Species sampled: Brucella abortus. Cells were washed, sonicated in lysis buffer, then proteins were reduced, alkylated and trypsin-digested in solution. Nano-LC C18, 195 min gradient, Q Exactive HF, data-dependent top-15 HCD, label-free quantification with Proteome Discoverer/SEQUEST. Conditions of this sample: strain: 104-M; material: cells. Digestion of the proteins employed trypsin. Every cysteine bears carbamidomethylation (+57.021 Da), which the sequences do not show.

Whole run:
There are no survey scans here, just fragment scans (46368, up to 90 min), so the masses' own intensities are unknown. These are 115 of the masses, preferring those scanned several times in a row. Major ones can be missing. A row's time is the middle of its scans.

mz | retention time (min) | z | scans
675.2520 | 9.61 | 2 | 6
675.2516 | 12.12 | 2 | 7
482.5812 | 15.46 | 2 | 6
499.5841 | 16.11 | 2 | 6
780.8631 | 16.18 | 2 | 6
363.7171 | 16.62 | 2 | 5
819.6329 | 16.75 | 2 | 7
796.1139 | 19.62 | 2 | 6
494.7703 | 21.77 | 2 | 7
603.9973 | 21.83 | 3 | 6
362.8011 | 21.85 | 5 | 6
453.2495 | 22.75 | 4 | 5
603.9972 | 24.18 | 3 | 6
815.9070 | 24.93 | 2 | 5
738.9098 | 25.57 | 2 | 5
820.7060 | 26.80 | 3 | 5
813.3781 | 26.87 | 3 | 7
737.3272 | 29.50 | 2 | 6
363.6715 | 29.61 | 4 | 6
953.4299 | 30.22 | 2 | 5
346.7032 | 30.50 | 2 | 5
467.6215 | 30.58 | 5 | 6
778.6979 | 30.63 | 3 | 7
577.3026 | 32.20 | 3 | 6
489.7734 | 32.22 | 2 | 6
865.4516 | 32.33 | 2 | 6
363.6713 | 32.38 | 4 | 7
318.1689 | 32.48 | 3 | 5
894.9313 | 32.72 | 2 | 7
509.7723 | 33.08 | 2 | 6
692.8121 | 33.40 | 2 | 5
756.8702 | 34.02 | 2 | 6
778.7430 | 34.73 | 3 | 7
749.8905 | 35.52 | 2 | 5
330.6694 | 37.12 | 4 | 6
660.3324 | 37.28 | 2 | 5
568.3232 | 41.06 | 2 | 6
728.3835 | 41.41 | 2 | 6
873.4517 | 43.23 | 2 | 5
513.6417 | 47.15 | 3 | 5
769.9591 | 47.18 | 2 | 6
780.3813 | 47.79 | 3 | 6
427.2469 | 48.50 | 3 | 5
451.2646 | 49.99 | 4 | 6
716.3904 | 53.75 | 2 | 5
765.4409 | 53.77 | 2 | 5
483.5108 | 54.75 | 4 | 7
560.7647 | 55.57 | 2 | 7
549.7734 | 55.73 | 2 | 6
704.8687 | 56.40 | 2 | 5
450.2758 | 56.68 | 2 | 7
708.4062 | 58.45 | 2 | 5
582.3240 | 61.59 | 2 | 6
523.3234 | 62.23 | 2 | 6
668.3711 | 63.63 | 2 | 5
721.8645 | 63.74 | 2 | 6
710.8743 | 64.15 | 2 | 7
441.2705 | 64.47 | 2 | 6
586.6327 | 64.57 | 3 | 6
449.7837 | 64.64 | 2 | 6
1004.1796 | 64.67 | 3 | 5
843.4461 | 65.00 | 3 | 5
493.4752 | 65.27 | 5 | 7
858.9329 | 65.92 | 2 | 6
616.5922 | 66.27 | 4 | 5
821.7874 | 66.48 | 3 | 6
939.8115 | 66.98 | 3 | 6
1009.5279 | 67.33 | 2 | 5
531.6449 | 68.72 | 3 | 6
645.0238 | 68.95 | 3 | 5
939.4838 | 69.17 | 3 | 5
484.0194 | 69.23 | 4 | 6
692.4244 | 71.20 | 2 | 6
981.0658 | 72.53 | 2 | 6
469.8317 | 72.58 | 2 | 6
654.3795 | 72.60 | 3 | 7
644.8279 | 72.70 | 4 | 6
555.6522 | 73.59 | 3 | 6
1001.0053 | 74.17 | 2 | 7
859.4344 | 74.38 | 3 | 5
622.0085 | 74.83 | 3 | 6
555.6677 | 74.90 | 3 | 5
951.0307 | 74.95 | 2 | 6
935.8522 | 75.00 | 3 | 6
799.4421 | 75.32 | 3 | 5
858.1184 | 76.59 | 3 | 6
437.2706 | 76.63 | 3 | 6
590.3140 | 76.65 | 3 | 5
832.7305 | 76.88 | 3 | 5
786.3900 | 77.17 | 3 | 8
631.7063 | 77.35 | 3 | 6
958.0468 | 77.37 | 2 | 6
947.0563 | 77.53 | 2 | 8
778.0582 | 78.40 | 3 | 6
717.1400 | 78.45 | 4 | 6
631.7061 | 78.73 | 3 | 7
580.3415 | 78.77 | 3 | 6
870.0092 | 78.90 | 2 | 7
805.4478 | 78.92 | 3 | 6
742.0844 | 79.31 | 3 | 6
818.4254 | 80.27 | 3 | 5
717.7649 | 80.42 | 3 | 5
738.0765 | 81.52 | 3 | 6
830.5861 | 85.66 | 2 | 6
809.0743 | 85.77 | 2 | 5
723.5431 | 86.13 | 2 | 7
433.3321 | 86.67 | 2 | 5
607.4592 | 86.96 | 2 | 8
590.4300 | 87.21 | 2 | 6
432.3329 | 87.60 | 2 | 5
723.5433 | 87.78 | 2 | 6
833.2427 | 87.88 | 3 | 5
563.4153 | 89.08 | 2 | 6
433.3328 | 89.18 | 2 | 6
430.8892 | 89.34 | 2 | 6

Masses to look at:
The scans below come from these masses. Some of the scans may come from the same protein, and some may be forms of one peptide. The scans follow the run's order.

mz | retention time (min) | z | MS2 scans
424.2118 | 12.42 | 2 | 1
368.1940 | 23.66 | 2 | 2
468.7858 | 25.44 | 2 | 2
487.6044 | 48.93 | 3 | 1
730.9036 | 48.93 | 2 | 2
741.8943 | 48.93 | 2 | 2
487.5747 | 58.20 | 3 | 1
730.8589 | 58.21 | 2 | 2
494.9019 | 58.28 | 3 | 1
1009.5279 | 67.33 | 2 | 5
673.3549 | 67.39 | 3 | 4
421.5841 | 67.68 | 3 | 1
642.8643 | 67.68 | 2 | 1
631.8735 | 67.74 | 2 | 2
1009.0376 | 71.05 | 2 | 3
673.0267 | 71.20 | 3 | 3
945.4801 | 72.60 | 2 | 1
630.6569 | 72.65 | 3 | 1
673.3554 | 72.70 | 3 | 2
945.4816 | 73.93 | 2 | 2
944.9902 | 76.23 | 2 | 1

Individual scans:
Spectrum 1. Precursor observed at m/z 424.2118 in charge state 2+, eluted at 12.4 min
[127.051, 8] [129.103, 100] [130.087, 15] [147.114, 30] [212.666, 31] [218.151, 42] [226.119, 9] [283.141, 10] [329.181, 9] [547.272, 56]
Shortlist:
1. GDKAEEAK - high, 90%
Interpreted peaks:
129.103	y1-H2O
130.087	y1-NH3
147.114	y1
218.151	y2
283.141	b3-H2O
329.181	y3-H2O
547.272	y5

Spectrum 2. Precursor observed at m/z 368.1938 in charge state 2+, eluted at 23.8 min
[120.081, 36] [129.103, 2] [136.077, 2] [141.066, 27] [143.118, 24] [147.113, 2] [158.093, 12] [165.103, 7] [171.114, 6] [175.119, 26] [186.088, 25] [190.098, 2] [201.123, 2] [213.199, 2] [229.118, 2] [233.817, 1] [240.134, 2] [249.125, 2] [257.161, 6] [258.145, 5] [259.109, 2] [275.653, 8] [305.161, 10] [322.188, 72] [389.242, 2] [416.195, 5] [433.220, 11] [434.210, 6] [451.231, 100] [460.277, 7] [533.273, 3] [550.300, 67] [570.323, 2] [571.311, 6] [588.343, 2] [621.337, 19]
Shortlist:
1. GGAVEFR - very high, 99%
Interpreted peaks:
120.081	imm F
143.118	internal AV-CO
158.093	a3
171.114	internal AV
175.119	y1
186.088	b3
201.123	internal VE-CO
229.118	internal VE
275.653	y4^2+
305.161	y2-NH3
322.188	y2
433.220	y3-H2O
451.231	y3
533.273	y4-NH3
550.300	y4
621.337	y5

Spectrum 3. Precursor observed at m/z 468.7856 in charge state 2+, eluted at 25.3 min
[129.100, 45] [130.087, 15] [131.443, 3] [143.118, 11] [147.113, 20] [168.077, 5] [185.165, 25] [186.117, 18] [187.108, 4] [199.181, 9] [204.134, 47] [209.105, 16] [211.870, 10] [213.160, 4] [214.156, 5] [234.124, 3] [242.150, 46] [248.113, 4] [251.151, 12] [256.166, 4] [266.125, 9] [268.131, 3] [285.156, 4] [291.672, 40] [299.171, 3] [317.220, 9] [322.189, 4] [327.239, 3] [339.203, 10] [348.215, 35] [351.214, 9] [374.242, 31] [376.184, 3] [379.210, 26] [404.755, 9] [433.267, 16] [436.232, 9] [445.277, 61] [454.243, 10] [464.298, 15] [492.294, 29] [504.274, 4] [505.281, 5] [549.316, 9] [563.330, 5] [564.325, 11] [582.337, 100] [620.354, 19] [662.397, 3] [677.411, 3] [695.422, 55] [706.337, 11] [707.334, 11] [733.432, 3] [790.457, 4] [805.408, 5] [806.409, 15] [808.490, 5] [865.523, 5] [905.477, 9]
Shortlist:
1. AGIIHAGIGK - very high, 99%
Interpreted peaks:
130.087	y1-NH3
147.113	y1
187.108	y2-NH3
204.134	y2
209.105	internal HA
214.156	a3
242.150	b3
251.151	internal IH
266.125	internal HAG
291.672	y6^2+
299.171	internal AGIG
317.220	y3
322.189	internal IHA
348.215	y7^2+
374.242	y4
379.210	internal IHAG
404.755	y8^2+
433.267	y9^2+
445.277	y5
464.298	a5
492.294	b5
563.330	b6
582.337	y6
620.354	b7
695.422	y7
733.432	b8
790.457	b9
865.523	y9

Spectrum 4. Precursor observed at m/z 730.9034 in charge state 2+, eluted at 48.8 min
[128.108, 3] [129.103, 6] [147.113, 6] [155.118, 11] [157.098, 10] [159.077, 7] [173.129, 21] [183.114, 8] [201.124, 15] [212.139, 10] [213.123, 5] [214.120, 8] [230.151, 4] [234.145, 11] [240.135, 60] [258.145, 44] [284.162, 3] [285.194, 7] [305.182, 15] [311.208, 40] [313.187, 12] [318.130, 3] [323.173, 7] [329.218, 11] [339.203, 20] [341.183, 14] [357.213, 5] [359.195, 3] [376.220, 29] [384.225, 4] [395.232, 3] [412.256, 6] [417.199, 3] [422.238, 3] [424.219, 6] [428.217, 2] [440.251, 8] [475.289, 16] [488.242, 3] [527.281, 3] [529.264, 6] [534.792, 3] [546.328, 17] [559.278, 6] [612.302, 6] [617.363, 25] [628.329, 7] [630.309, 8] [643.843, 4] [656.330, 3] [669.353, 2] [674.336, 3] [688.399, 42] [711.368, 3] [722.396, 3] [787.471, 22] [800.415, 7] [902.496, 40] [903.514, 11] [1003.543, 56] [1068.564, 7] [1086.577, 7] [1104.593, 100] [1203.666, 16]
Shortlist:
1. VGTVTTDVAAAVAASK - very high, 99%
Interpreted peaks:
129.103	a2
147.113	y1
157.098	b2
159.077	internal GT
173.129	internal TV-CO
183.114	internal TV-H2O
201.124	internal TV
214.120	internal AAA
230.151	a3
234.145	y2
240.135	b3-H2O
258.145	b3
305.182	y3
313.187	internal VAAA
318.130	internal TTD
329.218	a4
339.203	b4-H2O
357.213	b4
359.195	y4-NH3
376.220	y4
417.199	internal VTTD
440.251	b5-H2O
475.289	y5
546.328	y6
617.363	y7
656.330	b7-H2O
674.336	b7
688.399	y8
722.396	precursor-NH3^2+
787.471	y9
902.496	y10
1003.543	y11
1086.577	y12-H2O
1104.593	y12
1203.666	y13

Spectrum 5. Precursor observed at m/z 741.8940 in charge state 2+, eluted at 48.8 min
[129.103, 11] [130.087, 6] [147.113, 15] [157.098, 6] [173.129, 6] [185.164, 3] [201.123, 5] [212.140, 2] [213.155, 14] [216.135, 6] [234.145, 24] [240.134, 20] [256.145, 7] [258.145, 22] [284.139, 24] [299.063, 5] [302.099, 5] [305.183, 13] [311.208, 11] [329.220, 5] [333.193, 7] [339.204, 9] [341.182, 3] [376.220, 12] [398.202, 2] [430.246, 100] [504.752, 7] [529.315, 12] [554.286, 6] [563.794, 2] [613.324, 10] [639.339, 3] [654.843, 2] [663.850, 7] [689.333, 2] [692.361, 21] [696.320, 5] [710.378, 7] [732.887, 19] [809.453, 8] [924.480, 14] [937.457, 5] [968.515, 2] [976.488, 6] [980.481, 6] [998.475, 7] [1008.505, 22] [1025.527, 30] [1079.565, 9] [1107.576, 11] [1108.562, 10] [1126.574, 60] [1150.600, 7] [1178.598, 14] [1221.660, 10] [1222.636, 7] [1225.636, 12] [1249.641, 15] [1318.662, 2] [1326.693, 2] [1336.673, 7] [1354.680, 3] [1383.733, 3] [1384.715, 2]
Shortlist: not identified

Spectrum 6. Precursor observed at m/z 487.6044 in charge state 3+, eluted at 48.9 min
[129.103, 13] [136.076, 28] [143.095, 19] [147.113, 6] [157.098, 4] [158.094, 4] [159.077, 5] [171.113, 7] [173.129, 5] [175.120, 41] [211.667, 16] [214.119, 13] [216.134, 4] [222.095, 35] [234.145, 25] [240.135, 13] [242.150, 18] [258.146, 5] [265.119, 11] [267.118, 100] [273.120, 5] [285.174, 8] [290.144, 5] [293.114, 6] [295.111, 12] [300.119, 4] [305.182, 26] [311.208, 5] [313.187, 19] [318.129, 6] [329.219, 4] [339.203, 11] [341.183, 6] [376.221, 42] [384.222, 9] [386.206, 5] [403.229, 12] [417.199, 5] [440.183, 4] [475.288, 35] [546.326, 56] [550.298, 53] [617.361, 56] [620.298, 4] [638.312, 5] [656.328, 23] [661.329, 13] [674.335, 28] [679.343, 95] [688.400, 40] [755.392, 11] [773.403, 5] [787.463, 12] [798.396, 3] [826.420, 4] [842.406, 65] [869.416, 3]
The same neutral mass as scan 4, in a different charge state and at about the same time. Recurring here: that scan's y2, y3, y4, y5, y6, y7, y8 and y9.
Shortlist:
1. VGTVTTDVAAAVAASK - very high, 99%
Interpreted peaks:
129.103	a2
147.113	y1
157.098	b2
214.119	internal AAA
216.134	y2-H2O
234.145	y2
240.135	b3-H2O
242.150	internal VAA
258.146	b3
300.119	internal TTD-H2O
305.182	y3
313.187	internal VAAA
318.129	internal TTD
339.203	b4-H2O
376.221	y4
417.199	internal VTTD
475.288	y5
546.326	y6
617.361	y7
656.328	b7-H2O
674.335	b7
688.400	y8
755.392	b8-H2O
773.403	b8
787.463	y9
Probably co-isolated: MYEFLDR, 2+, precursor 487.23. Ions: y1 175.120, y2 290.144, b2 295.111, y3 403.229, y4 550.298, y5 679.343, y6 842.406

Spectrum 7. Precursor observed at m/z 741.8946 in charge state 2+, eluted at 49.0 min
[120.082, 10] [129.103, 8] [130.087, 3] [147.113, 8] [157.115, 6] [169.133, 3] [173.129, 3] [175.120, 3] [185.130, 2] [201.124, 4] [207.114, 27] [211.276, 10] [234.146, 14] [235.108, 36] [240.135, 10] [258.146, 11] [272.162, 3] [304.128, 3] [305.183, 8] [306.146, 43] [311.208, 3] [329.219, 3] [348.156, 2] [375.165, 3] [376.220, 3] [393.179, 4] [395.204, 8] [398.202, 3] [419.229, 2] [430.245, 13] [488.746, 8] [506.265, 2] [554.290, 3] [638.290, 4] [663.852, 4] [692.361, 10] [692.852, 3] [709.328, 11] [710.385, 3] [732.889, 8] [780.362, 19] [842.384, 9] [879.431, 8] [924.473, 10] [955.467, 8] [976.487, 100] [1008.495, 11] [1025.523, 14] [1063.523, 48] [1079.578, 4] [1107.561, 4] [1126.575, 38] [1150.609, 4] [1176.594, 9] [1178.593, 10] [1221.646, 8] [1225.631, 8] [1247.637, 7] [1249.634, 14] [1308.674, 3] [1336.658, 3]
Relative to scan 4, the neutral mass is about 21.98 Da heavier. The peaks in common include scan 4's b3, y1, y2, y3 and y4. Shifted by that mass: that scan's y10 to 924.473, y11 to 1025.523, y12 to 1126.575, y13 to 1225.631.
Shortlist:
1. VGTVTTDVAAAVAASK plus a sodium ion in place of a proton (+21.982 Da), site not determined - high, 90%
Interpreted peaks:
129.103	a2
130.087	y1-NH3
147.113	y1
234.146	y2
240.135	b3-H2O
258.146	b3
305.183	y3
376.220	y4
663.852	y14^2+
692.361	y15^2+
732.889	precursor-H2O^2+
924.473	y10
1008.495	b11
1025.523	y11
1079.578	a12
1107.561	b12
1126.575	y12
1150.609	a13
1178.593	b13
1221.646	a14
1225.631	y13
1249.634	b14
1308.674	y14-H2O
1336.658	b15

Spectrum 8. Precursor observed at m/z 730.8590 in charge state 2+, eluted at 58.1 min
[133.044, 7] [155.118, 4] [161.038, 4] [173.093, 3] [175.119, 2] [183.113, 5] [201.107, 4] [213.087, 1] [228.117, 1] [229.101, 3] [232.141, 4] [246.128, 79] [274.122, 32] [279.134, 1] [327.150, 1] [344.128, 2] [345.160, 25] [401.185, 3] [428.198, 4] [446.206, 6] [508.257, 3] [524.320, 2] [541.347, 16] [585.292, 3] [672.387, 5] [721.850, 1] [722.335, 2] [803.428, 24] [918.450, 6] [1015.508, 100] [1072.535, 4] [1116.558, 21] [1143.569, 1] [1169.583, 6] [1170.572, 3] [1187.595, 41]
Shortlist:
1. CIATPDMMPLVGR - very high, 99%
Interpreted peaks:
133.044	a1
173.093	internal AT
175.119	y1
201.107	internal MP-CO
213.087	internal PD
229.101	internal MP
232.141	y2
246.128	a2
274.122	b2
327.150	b3-H2O
344.128	internal PDM
345.160	b3
428.198	b4-H2O
446.206	b4
508.257	y9^2+
524.320	y5-NH3
541.347	y5
585.292	y11-H2O^2+
672.387	y6
721.850	precursor-H2O^2+
803.428	y7
918.450	y8
1015.508	y9
1116.558	y10
1169.583	y11-H2O
1170.572	y11-NH3
1187.595	y11

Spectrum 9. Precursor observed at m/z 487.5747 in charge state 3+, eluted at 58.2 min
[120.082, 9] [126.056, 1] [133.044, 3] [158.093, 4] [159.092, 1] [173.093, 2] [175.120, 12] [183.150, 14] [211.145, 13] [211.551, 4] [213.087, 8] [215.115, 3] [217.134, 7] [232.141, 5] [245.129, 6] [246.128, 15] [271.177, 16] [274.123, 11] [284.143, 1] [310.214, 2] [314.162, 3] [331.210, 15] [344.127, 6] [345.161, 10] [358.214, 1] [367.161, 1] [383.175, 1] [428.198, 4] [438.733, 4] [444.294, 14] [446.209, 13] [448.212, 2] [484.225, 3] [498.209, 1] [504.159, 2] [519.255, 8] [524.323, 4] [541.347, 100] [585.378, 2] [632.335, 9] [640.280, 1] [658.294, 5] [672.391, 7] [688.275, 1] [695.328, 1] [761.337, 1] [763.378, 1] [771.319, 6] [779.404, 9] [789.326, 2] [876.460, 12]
Same neutral mass as scan 8, in a different charge state and at about the same time. Shared peaks include that scan's b2, b3, b4, y1, y2, y5 and y6.
Shortlist:
1. CIATPDMMPLVGR - very high, 99%
Interpreted peaks:
133.044	a1
158.093	y1-NH3
173.093	internal AT
175.120	y1
183.150	internal PL-CO
211.145	internal PL
213.087	internal PD
215.115	y2-NH3
232.141	y2
246.128	a2
271.177	y5^2+
274.123	b2
310.214	internal PLV
331.210	y3
344.127	internal PDM
345.161	b3
428.198	b4-H2O
444.294	y4
446.209	b4
524.323	y5-NH3
541.347	y5
640.280	b6-H2O
658.294	b6
672.391	y6
761.337	a7
771.319	b7-H2O
789.326	b7

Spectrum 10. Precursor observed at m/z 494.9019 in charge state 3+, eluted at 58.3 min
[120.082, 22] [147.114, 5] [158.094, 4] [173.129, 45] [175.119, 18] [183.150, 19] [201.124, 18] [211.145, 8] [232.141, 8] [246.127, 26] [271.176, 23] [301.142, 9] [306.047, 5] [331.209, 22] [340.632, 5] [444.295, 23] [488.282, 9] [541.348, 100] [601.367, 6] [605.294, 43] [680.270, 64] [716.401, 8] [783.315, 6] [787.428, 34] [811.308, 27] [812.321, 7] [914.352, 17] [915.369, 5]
Against scan 8, the neutral mass is about 21.98 Da heavier. Shared peaks include that scan's y1, y2 and y5.
Shortlist:
1. CIATPDMMPLVGR with a sodium ion in place of a proton (+21.982 Da); the site is not settled - high, 90%
Interpreted peaks:
158.094	y1-NH3
175.119	y1
183.150	internal PL-CO
211.145	internal PL
232.141	y2
246.127	a2
271.176	y5^2+
331.209	y3
444.295	y4
541.348	y5
605.294	y11^2+
680.270	b6
783.315	a7
811.308	b7

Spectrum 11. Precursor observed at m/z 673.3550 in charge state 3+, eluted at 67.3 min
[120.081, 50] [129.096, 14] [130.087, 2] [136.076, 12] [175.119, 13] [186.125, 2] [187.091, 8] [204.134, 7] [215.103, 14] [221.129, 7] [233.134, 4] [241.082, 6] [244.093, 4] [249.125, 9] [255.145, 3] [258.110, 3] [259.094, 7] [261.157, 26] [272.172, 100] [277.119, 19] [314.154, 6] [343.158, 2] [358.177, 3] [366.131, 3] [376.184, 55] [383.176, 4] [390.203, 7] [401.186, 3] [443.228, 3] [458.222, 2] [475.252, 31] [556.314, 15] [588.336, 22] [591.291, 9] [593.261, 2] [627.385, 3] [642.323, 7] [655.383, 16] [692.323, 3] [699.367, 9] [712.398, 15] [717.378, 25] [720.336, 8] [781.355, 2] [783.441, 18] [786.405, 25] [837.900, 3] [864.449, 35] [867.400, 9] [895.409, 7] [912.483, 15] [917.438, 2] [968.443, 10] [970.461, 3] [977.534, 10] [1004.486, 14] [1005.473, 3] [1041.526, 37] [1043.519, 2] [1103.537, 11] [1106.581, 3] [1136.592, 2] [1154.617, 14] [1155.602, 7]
Shortlist:
1. KAGADIVGAEELFEIVN[Deamidated]GGK - very high, 99%
Interpreted peaks:
120.081	imm F
130.087	y1-NH3
186.125	y2-H2O
204.134	y2
215.103	internal VN[Deamidated]
241.082	internal EE-H2O
244.093	internal GAD
249.125	internal FE-CO
258.110	internal GAE
259.094	internal EE
261.157	y3
277.119	internal FE
376.184	y4
390.203	internal ELF
443.228	b5
458.222	y5-NH3
475.252	y5
556.314	b6
588.336	y6
627.385	a7
655.383	b7
699.367	y7-H2O
712.398	b8
717.378	y7
783.441	b9
864.449	y8
912.483	b10
977.534	y9
1041.526	b11
1106.581	y10
1136.592	b12-H2O
1154.617	b12

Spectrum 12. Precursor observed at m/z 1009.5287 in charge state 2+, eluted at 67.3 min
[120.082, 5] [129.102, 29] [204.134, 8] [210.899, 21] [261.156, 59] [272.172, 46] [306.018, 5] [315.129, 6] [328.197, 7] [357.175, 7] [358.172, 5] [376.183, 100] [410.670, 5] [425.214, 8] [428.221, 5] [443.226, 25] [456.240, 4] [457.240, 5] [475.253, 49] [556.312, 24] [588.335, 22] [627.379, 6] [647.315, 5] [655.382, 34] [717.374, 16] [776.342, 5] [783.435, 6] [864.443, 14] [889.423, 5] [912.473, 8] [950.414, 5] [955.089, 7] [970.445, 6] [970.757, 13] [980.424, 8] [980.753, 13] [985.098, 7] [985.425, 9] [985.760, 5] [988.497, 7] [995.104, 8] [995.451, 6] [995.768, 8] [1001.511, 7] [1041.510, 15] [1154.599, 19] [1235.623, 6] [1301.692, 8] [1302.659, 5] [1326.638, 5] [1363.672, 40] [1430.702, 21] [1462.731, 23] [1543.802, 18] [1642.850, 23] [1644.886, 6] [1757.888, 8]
The same neutral mass as scan 11, at another charge and at about the same time. Shared peaks include that scan's b12, y2, y3, y4, y5, y6, y7 and y8.
Shortlist:
1. KAGADIVGAEELFEIVN[Deamidated]GGK - very high, 99%
Interpreted peaks:
120.082	imm F
129.102	y1-H2O
204.134	y2
261.156	y3
315.129	internal AGAD
328.197	b4
357.175	internal GADI
358.172	y4-H2O
376.183	y4
425.214	b5-H2O
443.226	b5
475.253	y5
556.312	b6
588.335	y6
627.379	a7
655.382	b7
717.374	y7
783.435	b9
864.443	y8
912.473	b10
1041.510	b11
1154.599	b12
1235.623	y11
1301.692	b13
1363.672	y13
1430.702	b14
1462.731	y14
1543.802	b15
1642.850	b16
1757.888	b17

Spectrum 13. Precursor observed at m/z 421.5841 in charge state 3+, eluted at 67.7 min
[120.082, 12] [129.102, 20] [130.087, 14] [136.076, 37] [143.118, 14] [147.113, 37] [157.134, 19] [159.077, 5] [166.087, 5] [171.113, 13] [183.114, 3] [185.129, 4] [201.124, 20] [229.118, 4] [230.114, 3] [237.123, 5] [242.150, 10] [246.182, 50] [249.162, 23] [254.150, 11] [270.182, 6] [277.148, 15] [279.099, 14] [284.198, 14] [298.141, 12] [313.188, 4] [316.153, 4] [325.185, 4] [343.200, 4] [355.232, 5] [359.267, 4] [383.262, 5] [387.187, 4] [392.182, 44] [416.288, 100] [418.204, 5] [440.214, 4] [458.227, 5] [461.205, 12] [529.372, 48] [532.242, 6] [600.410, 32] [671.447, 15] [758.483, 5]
Shortlist:
1. LYDLSAAIGLVK - very high, 99%
Interpreted peaks:
129.102	y1-H2O
130.087	y1-NH3
136.076	imm Y
143.118	internal IG-CO
147.113	y1
157.134	internal AI-CO
159.077	internal SA
171.113	internal IG
183.114	internal LS-H2O
185.129	internal AI
201.124	internal LS
229.118	internal DL
230.114	internal SAA
242.150	internal AIG
246.182	y2
249.162	a2
270.182	internal GLV
279.099	internal YD
284.198	internal IGL
298.141	internal DLS-H2O
313.188	internal AAIG
316.153	internal DLS
343.200	internal LSAA
359.267	y3
387.187	internal DLSA
392.182	b3
416.288	y4
529.372	y5
600.410	y6
671.447	y7
758.483	y8

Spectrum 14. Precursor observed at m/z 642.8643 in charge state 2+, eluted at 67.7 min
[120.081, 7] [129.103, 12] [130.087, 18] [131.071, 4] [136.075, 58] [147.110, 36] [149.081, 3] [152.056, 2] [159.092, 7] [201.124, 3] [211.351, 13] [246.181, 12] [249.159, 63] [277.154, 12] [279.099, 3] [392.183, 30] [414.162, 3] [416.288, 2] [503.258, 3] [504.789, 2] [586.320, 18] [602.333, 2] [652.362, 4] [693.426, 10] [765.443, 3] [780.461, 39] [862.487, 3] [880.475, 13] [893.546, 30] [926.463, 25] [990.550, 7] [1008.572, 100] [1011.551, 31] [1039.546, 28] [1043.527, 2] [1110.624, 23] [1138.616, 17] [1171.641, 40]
Shortlist: no confident match

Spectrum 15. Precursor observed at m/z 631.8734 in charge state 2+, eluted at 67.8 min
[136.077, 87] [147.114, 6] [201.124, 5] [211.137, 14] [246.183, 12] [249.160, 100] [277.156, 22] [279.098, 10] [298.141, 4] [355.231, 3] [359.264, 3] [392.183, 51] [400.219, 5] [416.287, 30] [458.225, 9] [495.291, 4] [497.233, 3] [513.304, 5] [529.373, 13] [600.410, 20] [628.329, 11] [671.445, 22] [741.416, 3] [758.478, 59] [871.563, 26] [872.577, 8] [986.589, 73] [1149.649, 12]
Same neutral mass as scan 13, at another charge and at about the same time. Shared peaks include scan 13's y1, y2, y3, y4, y5, y6, y7 and y8.
Shortlist:
1. LYDLSAAIGLVK - very high, 99%
Interpreted peaks:
136.077	imm Y
147.114	y1
201.124	internal LS
246.183	y2
249.160	a2
277.156	b2
279.098	internal YD
359.264	y3
392.183	b3
416.287	y4
529.373	y5
600.410	y6
671.445	y7
758.478	y8
871.563	y9
986.589	y10
1149.649	y11

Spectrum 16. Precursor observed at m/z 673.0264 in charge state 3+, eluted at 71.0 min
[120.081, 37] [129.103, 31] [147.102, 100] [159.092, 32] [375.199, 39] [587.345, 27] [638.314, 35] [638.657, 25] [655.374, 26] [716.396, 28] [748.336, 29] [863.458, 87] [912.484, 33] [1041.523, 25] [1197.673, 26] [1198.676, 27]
Relative to scan 12, the neutral mass is about 0.99 Da lighter. The peaks in common include that scan's b7, b10 and b11. Moved by the same mass: that scan's y4 to 375.199, y6 to 587.345, y7 to 716.396, y8 to 863.458.
Shortlist:
1. KAGADIVGAEELFEIVNGGK - high, 90%
Interpreted peaks:
120.081	imm F
129.103	y1-H2O
375.199	y4
587.345	y6
655.374	b7
716.396	y7
863.458	y8
912.484	b10
1041.523	b11

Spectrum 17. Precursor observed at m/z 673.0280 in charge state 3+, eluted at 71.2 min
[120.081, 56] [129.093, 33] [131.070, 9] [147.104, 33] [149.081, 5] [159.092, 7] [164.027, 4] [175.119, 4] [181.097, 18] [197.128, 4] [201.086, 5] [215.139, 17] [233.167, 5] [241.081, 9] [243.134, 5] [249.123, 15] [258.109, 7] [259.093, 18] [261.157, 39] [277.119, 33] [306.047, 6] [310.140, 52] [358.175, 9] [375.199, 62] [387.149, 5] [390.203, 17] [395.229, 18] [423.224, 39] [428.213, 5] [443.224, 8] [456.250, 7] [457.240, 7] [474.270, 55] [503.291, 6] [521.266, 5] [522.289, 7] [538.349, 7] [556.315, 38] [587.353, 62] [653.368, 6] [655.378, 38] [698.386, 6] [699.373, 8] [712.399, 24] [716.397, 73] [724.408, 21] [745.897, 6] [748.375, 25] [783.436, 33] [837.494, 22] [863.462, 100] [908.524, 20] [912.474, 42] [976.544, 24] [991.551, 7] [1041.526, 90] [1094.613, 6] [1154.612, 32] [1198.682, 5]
Same precursor as scan 16 and at about the same time. The peaks in common include scan 16's b7, b10, b11, y4, y6, y7 and y8.
Shortlist:
1. KAGADIVGAEELFEIVNGGK - very high, 99%
Interpreted peaks:
120.081	imm F
201.086	internal AE
215.139	internal EL-CO
241.081	internal EE-H2O
243.134	internal EL
249.123	internal FE-CO
258.109	internal GAE
259.093	internal EE
261.157	y3
277.119	internal FE
358.175	y4-NH3
375.199	y4
387.149	internal GAEE
390.203	internal ELF
423.224	y8-H2O^2+
443.224	b5
457.240	y5-NH3
474.270	y5
503.291	internal LFEI
521.266	b11^2+
556.315	b6
587.353	y6
655.378	b7
698.386	y7-H2O
699.373	y7-NH3
712.399	b8
716.397	y7
783.436	b9
863.462	y8
912.474	b10
976.544	y9
1041.526	b11
1154.612	b12

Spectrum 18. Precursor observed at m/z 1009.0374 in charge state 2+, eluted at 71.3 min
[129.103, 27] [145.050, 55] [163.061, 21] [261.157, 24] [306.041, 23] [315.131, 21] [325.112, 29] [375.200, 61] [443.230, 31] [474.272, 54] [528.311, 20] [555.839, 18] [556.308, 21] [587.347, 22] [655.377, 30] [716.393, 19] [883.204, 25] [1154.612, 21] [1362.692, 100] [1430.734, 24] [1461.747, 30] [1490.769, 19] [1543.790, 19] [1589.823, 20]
The same neutral mass as scan 17, at another charge and at about the same time. Recurring here: that scan's b6, b7, b12, y3, y4, y5, y6 and y7.
Shortlist:
1. KAGADIVGAEELFEIVNGGK - high, 90%
Interpreted peaks:
129.103	y1-H2O
261.157	y3
315.131	internal AGAD
375.200	y4
443.230	b5
474.272	y5
528.311	a6
556.308	b6
587.347	y6
655.377	b7
716.393	y7
1154.612	b12
1362.692	y13
1430.734	b14
1461.747	y14
1543.790	b15

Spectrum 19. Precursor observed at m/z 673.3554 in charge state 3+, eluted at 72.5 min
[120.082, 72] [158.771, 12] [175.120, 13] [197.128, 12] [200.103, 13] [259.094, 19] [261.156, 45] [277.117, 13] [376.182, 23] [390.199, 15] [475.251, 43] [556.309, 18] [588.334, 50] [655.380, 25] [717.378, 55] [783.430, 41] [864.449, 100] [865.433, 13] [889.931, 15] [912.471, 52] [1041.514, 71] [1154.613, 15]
Same precursor as scan 11, but 5 min later. Shared peaks include that scan's b11, b12, y3, y4, y5, y6, y7 and y8.
Shortlist:
1. KAGADIVGAEELFEIVN[Deamidated]GGK - very high, 99%
Interpreted peaks:
120.082	imm F
200.103	internal AGA
259.094	internal EE
261.156	y3
277.117	internal FE
376.182	y4
390.199	internal ELF
475.251	y5
556.309	b6
588.334	y6
655.380	b7
717.378	y7
783.430	b9
864.449	y8
912.471	b10
1041.514	b11
1154.613	b12

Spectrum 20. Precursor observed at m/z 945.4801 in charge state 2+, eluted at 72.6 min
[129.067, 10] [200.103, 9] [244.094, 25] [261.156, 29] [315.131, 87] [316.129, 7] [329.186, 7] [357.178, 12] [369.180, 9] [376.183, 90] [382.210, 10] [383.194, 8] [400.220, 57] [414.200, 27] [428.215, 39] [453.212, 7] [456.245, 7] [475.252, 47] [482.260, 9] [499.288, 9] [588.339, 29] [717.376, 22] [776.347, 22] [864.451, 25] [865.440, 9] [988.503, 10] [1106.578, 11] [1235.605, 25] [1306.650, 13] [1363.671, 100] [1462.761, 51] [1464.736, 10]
Relative to scan 12, the neutral mass is about 128.10 Da lighter. Recurring here: scan 12's y4, y5, y6, y7, y8, y11, y13 and y14. Moved by the same mass: that scan's b4 to 200.103 (b3 here), b5 to 315.131 (b4 here), b6 to 428.215 (b5 here).
Shortlist:
1. AGADIVGAEELFEIVN[Deamidated]GGK - very high, 99%
Interpreted peaks:
129.067	b2
200.103	b3
244.094	internal GAD
261.156	y3
315.131	b4
357.178	internal GADI
376.183	y4
400.220	a5
428.215	b5
475.252	y5
588.339	y6
717.376	y7
864.451	y8
1106.578	y10
1235.605	y11
1306.650	y12
1363.671	y13
1462.761	y14

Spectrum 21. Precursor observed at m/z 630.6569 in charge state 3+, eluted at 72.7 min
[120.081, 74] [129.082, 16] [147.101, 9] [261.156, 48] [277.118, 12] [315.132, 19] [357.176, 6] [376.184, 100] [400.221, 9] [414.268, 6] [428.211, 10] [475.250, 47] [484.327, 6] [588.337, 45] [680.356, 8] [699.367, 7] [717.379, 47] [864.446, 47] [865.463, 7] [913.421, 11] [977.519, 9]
Same neutral mass as scan 20, at another charge and at about the same time. The peaks in common include scan 20's b4, b5, y3, y4, y5, y6, y7 and y8.
Shortlist:
1. AGADIVGAEELFEIVN[Deamidated]GGK - very high, 99%
Interpreted peaks:
120.081	imm F
261.156	y3
277.118	internal FE
315.132	b4
357.176	internal GADI
376.184	y4
400.221	a5
428.211	b5
475.250	y5
588.337	y6
699.367	y7-H2O
717.379	y7
864.446	y8
913.421	b10
977.519	y9

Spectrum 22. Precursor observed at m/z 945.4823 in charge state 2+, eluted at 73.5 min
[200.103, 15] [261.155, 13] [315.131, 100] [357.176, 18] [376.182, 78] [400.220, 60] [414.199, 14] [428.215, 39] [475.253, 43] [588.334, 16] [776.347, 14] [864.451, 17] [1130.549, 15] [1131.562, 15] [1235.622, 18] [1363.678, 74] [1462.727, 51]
The same neutral mass as scan 21, in a different charge state. Recurring here: scan 21's b4, b5, y3, y4, y5, y6 and y8.
Shortlist:
1. AGADIVGAEELFEIVN[Deamidated]GGK - very high, 99%
Interpreted peaks:
200.103	b3
261.155	y3
315.131	b4
357.176	internal GADI
376.182	y4
400.220	a5
428.215	b5
475.253	y5
588.334	y6
864.451	y8
1235.622	y11
1363.678	y13
1462.727	y14

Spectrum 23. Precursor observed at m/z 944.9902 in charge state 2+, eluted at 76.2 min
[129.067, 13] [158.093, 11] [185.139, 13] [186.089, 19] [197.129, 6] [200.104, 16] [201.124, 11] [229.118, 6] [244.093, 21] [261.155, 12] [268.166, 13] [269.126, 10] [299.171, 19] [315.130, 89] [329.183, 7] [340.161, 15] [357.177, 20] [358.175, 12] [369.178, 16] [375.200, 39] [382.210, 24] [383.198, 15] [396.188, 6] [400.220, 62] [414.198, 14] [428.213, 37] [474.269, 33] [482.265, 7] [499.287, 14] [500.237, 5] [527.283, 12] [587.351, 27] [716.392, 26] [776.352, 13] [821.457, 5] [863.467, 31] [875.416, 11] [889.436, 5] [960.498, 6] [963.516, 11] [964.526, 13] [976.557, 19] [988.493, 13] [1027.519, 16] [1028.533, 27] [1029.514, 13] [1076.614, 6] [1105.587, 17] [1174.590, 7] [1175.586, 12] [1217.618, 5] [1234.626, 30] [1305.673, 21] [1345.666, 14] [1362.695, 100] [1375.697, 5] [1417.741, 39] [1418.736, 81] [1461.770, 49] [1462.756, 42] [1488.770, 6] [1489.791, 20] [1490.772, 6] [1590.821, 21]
Against scan 20, the neutral mass is about 0.98 Da lighter. Recurring here: scan 20's b2, b3, b4, b5 and y3. Shifted by that mass: scan 20's y4 to 375.200, y5 to 474.269, y6 to 587.351, y7 to 716.392, y8 to 863.467.
Shortlist:
1. AGADIVGAEELFEIVNGGK - very high, 99%
Interpreted peaks:
129.067	b2
200.104	b3
201.124	internal DI-CO
229.118	internal DI
244.093	internal GAD
261.155	y3
315.130	b4
357.177	internal GADI
358.175	y4-NH3
375.200	y4
400.220	a5
428.213	b5
474.269	y5
499.287	a6
527.283	b6
587.351	y6
716.392	y7
863.467	y8
976.557	y9
1105.587	y10
1217.618	y11-NH3
1234.626	y11
1305.673	y12
1345.666	y13-NH3
1362.695	y13
1461.770	y14

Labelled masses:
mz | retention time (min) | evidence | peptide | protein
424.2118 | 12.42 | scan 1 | GDKAEEAK | rplA
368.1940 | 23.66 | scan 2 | GGAVEFR | rplA
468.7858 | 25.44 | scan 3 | AGIIHAGIGK | rplA
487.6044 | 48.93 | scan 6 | VGTVTTDVAAAVAASK | rplA
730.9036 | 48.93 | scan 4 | VGTVTTDVAAAVAASK | rplA
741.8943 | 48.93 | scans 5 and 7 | VGTVTTDVAAAVAASK and a sodium ion in place of a proton (+21.982 Da), position not fixed by the fragments | rplA
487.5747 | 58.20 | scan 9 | CIATPDMMPLVGR | rplA
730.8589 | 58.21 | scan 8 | CIATPDMMPLVGR | rplA
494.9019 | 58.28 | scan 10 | CIATPDMMPLVGR and a sodium ion in place of a proton (+21.982 Da), position not fixed by the fragments | rplA
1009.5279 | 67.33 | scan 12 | KAGADIVGAEELFEIVN[Deamidated]GGK | rplA
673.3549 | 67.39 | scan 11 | KAGADIVGAEELFEIVN[Deamidated]GGK | rplA
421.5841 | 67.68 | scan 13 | LYDLSAAIGLVK | rplA
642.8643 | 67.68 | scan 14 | unassigned | -
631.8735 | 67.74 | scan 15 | LYDLSAAIGLVK | rplA
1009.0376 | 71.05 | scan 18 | KAGADIVGAEELFEIVNGGK | rplA
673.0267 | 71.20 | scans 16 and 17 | KAGADIVGAEELFEIVNGGK | rplA
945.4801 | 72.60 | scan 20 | AGADIVGAEELFEIVN[Deamidated]GGK | rplA
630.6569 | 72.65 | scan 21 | AGADIVGAEELFEIVN[Deamidated]GGK | rplA
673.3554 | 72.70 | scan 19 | KAGADIVGAEELFEIVN[Deamidated]GGK | rplA
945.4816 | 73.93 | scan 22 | AGADIVGAEELFEIVN[Deamidated]GGK | rplA
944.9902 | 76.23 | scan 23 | AGADIVGAEELFEIVNGGK | rplA

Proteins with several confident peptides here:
- Scans 1, 2, 3, 4, 6, 7, 8, 9, 10, 11, 12, 13, 15, 16, 17, 18, 19, 20, 21, 22 and 23: 8 peptides of Large ribosomal subunit protein uL1 (rplA, Q57CP5). These scans cover residues 20-31, 81-108, 114-126, 142-164 and 168-177 of its 233 residues.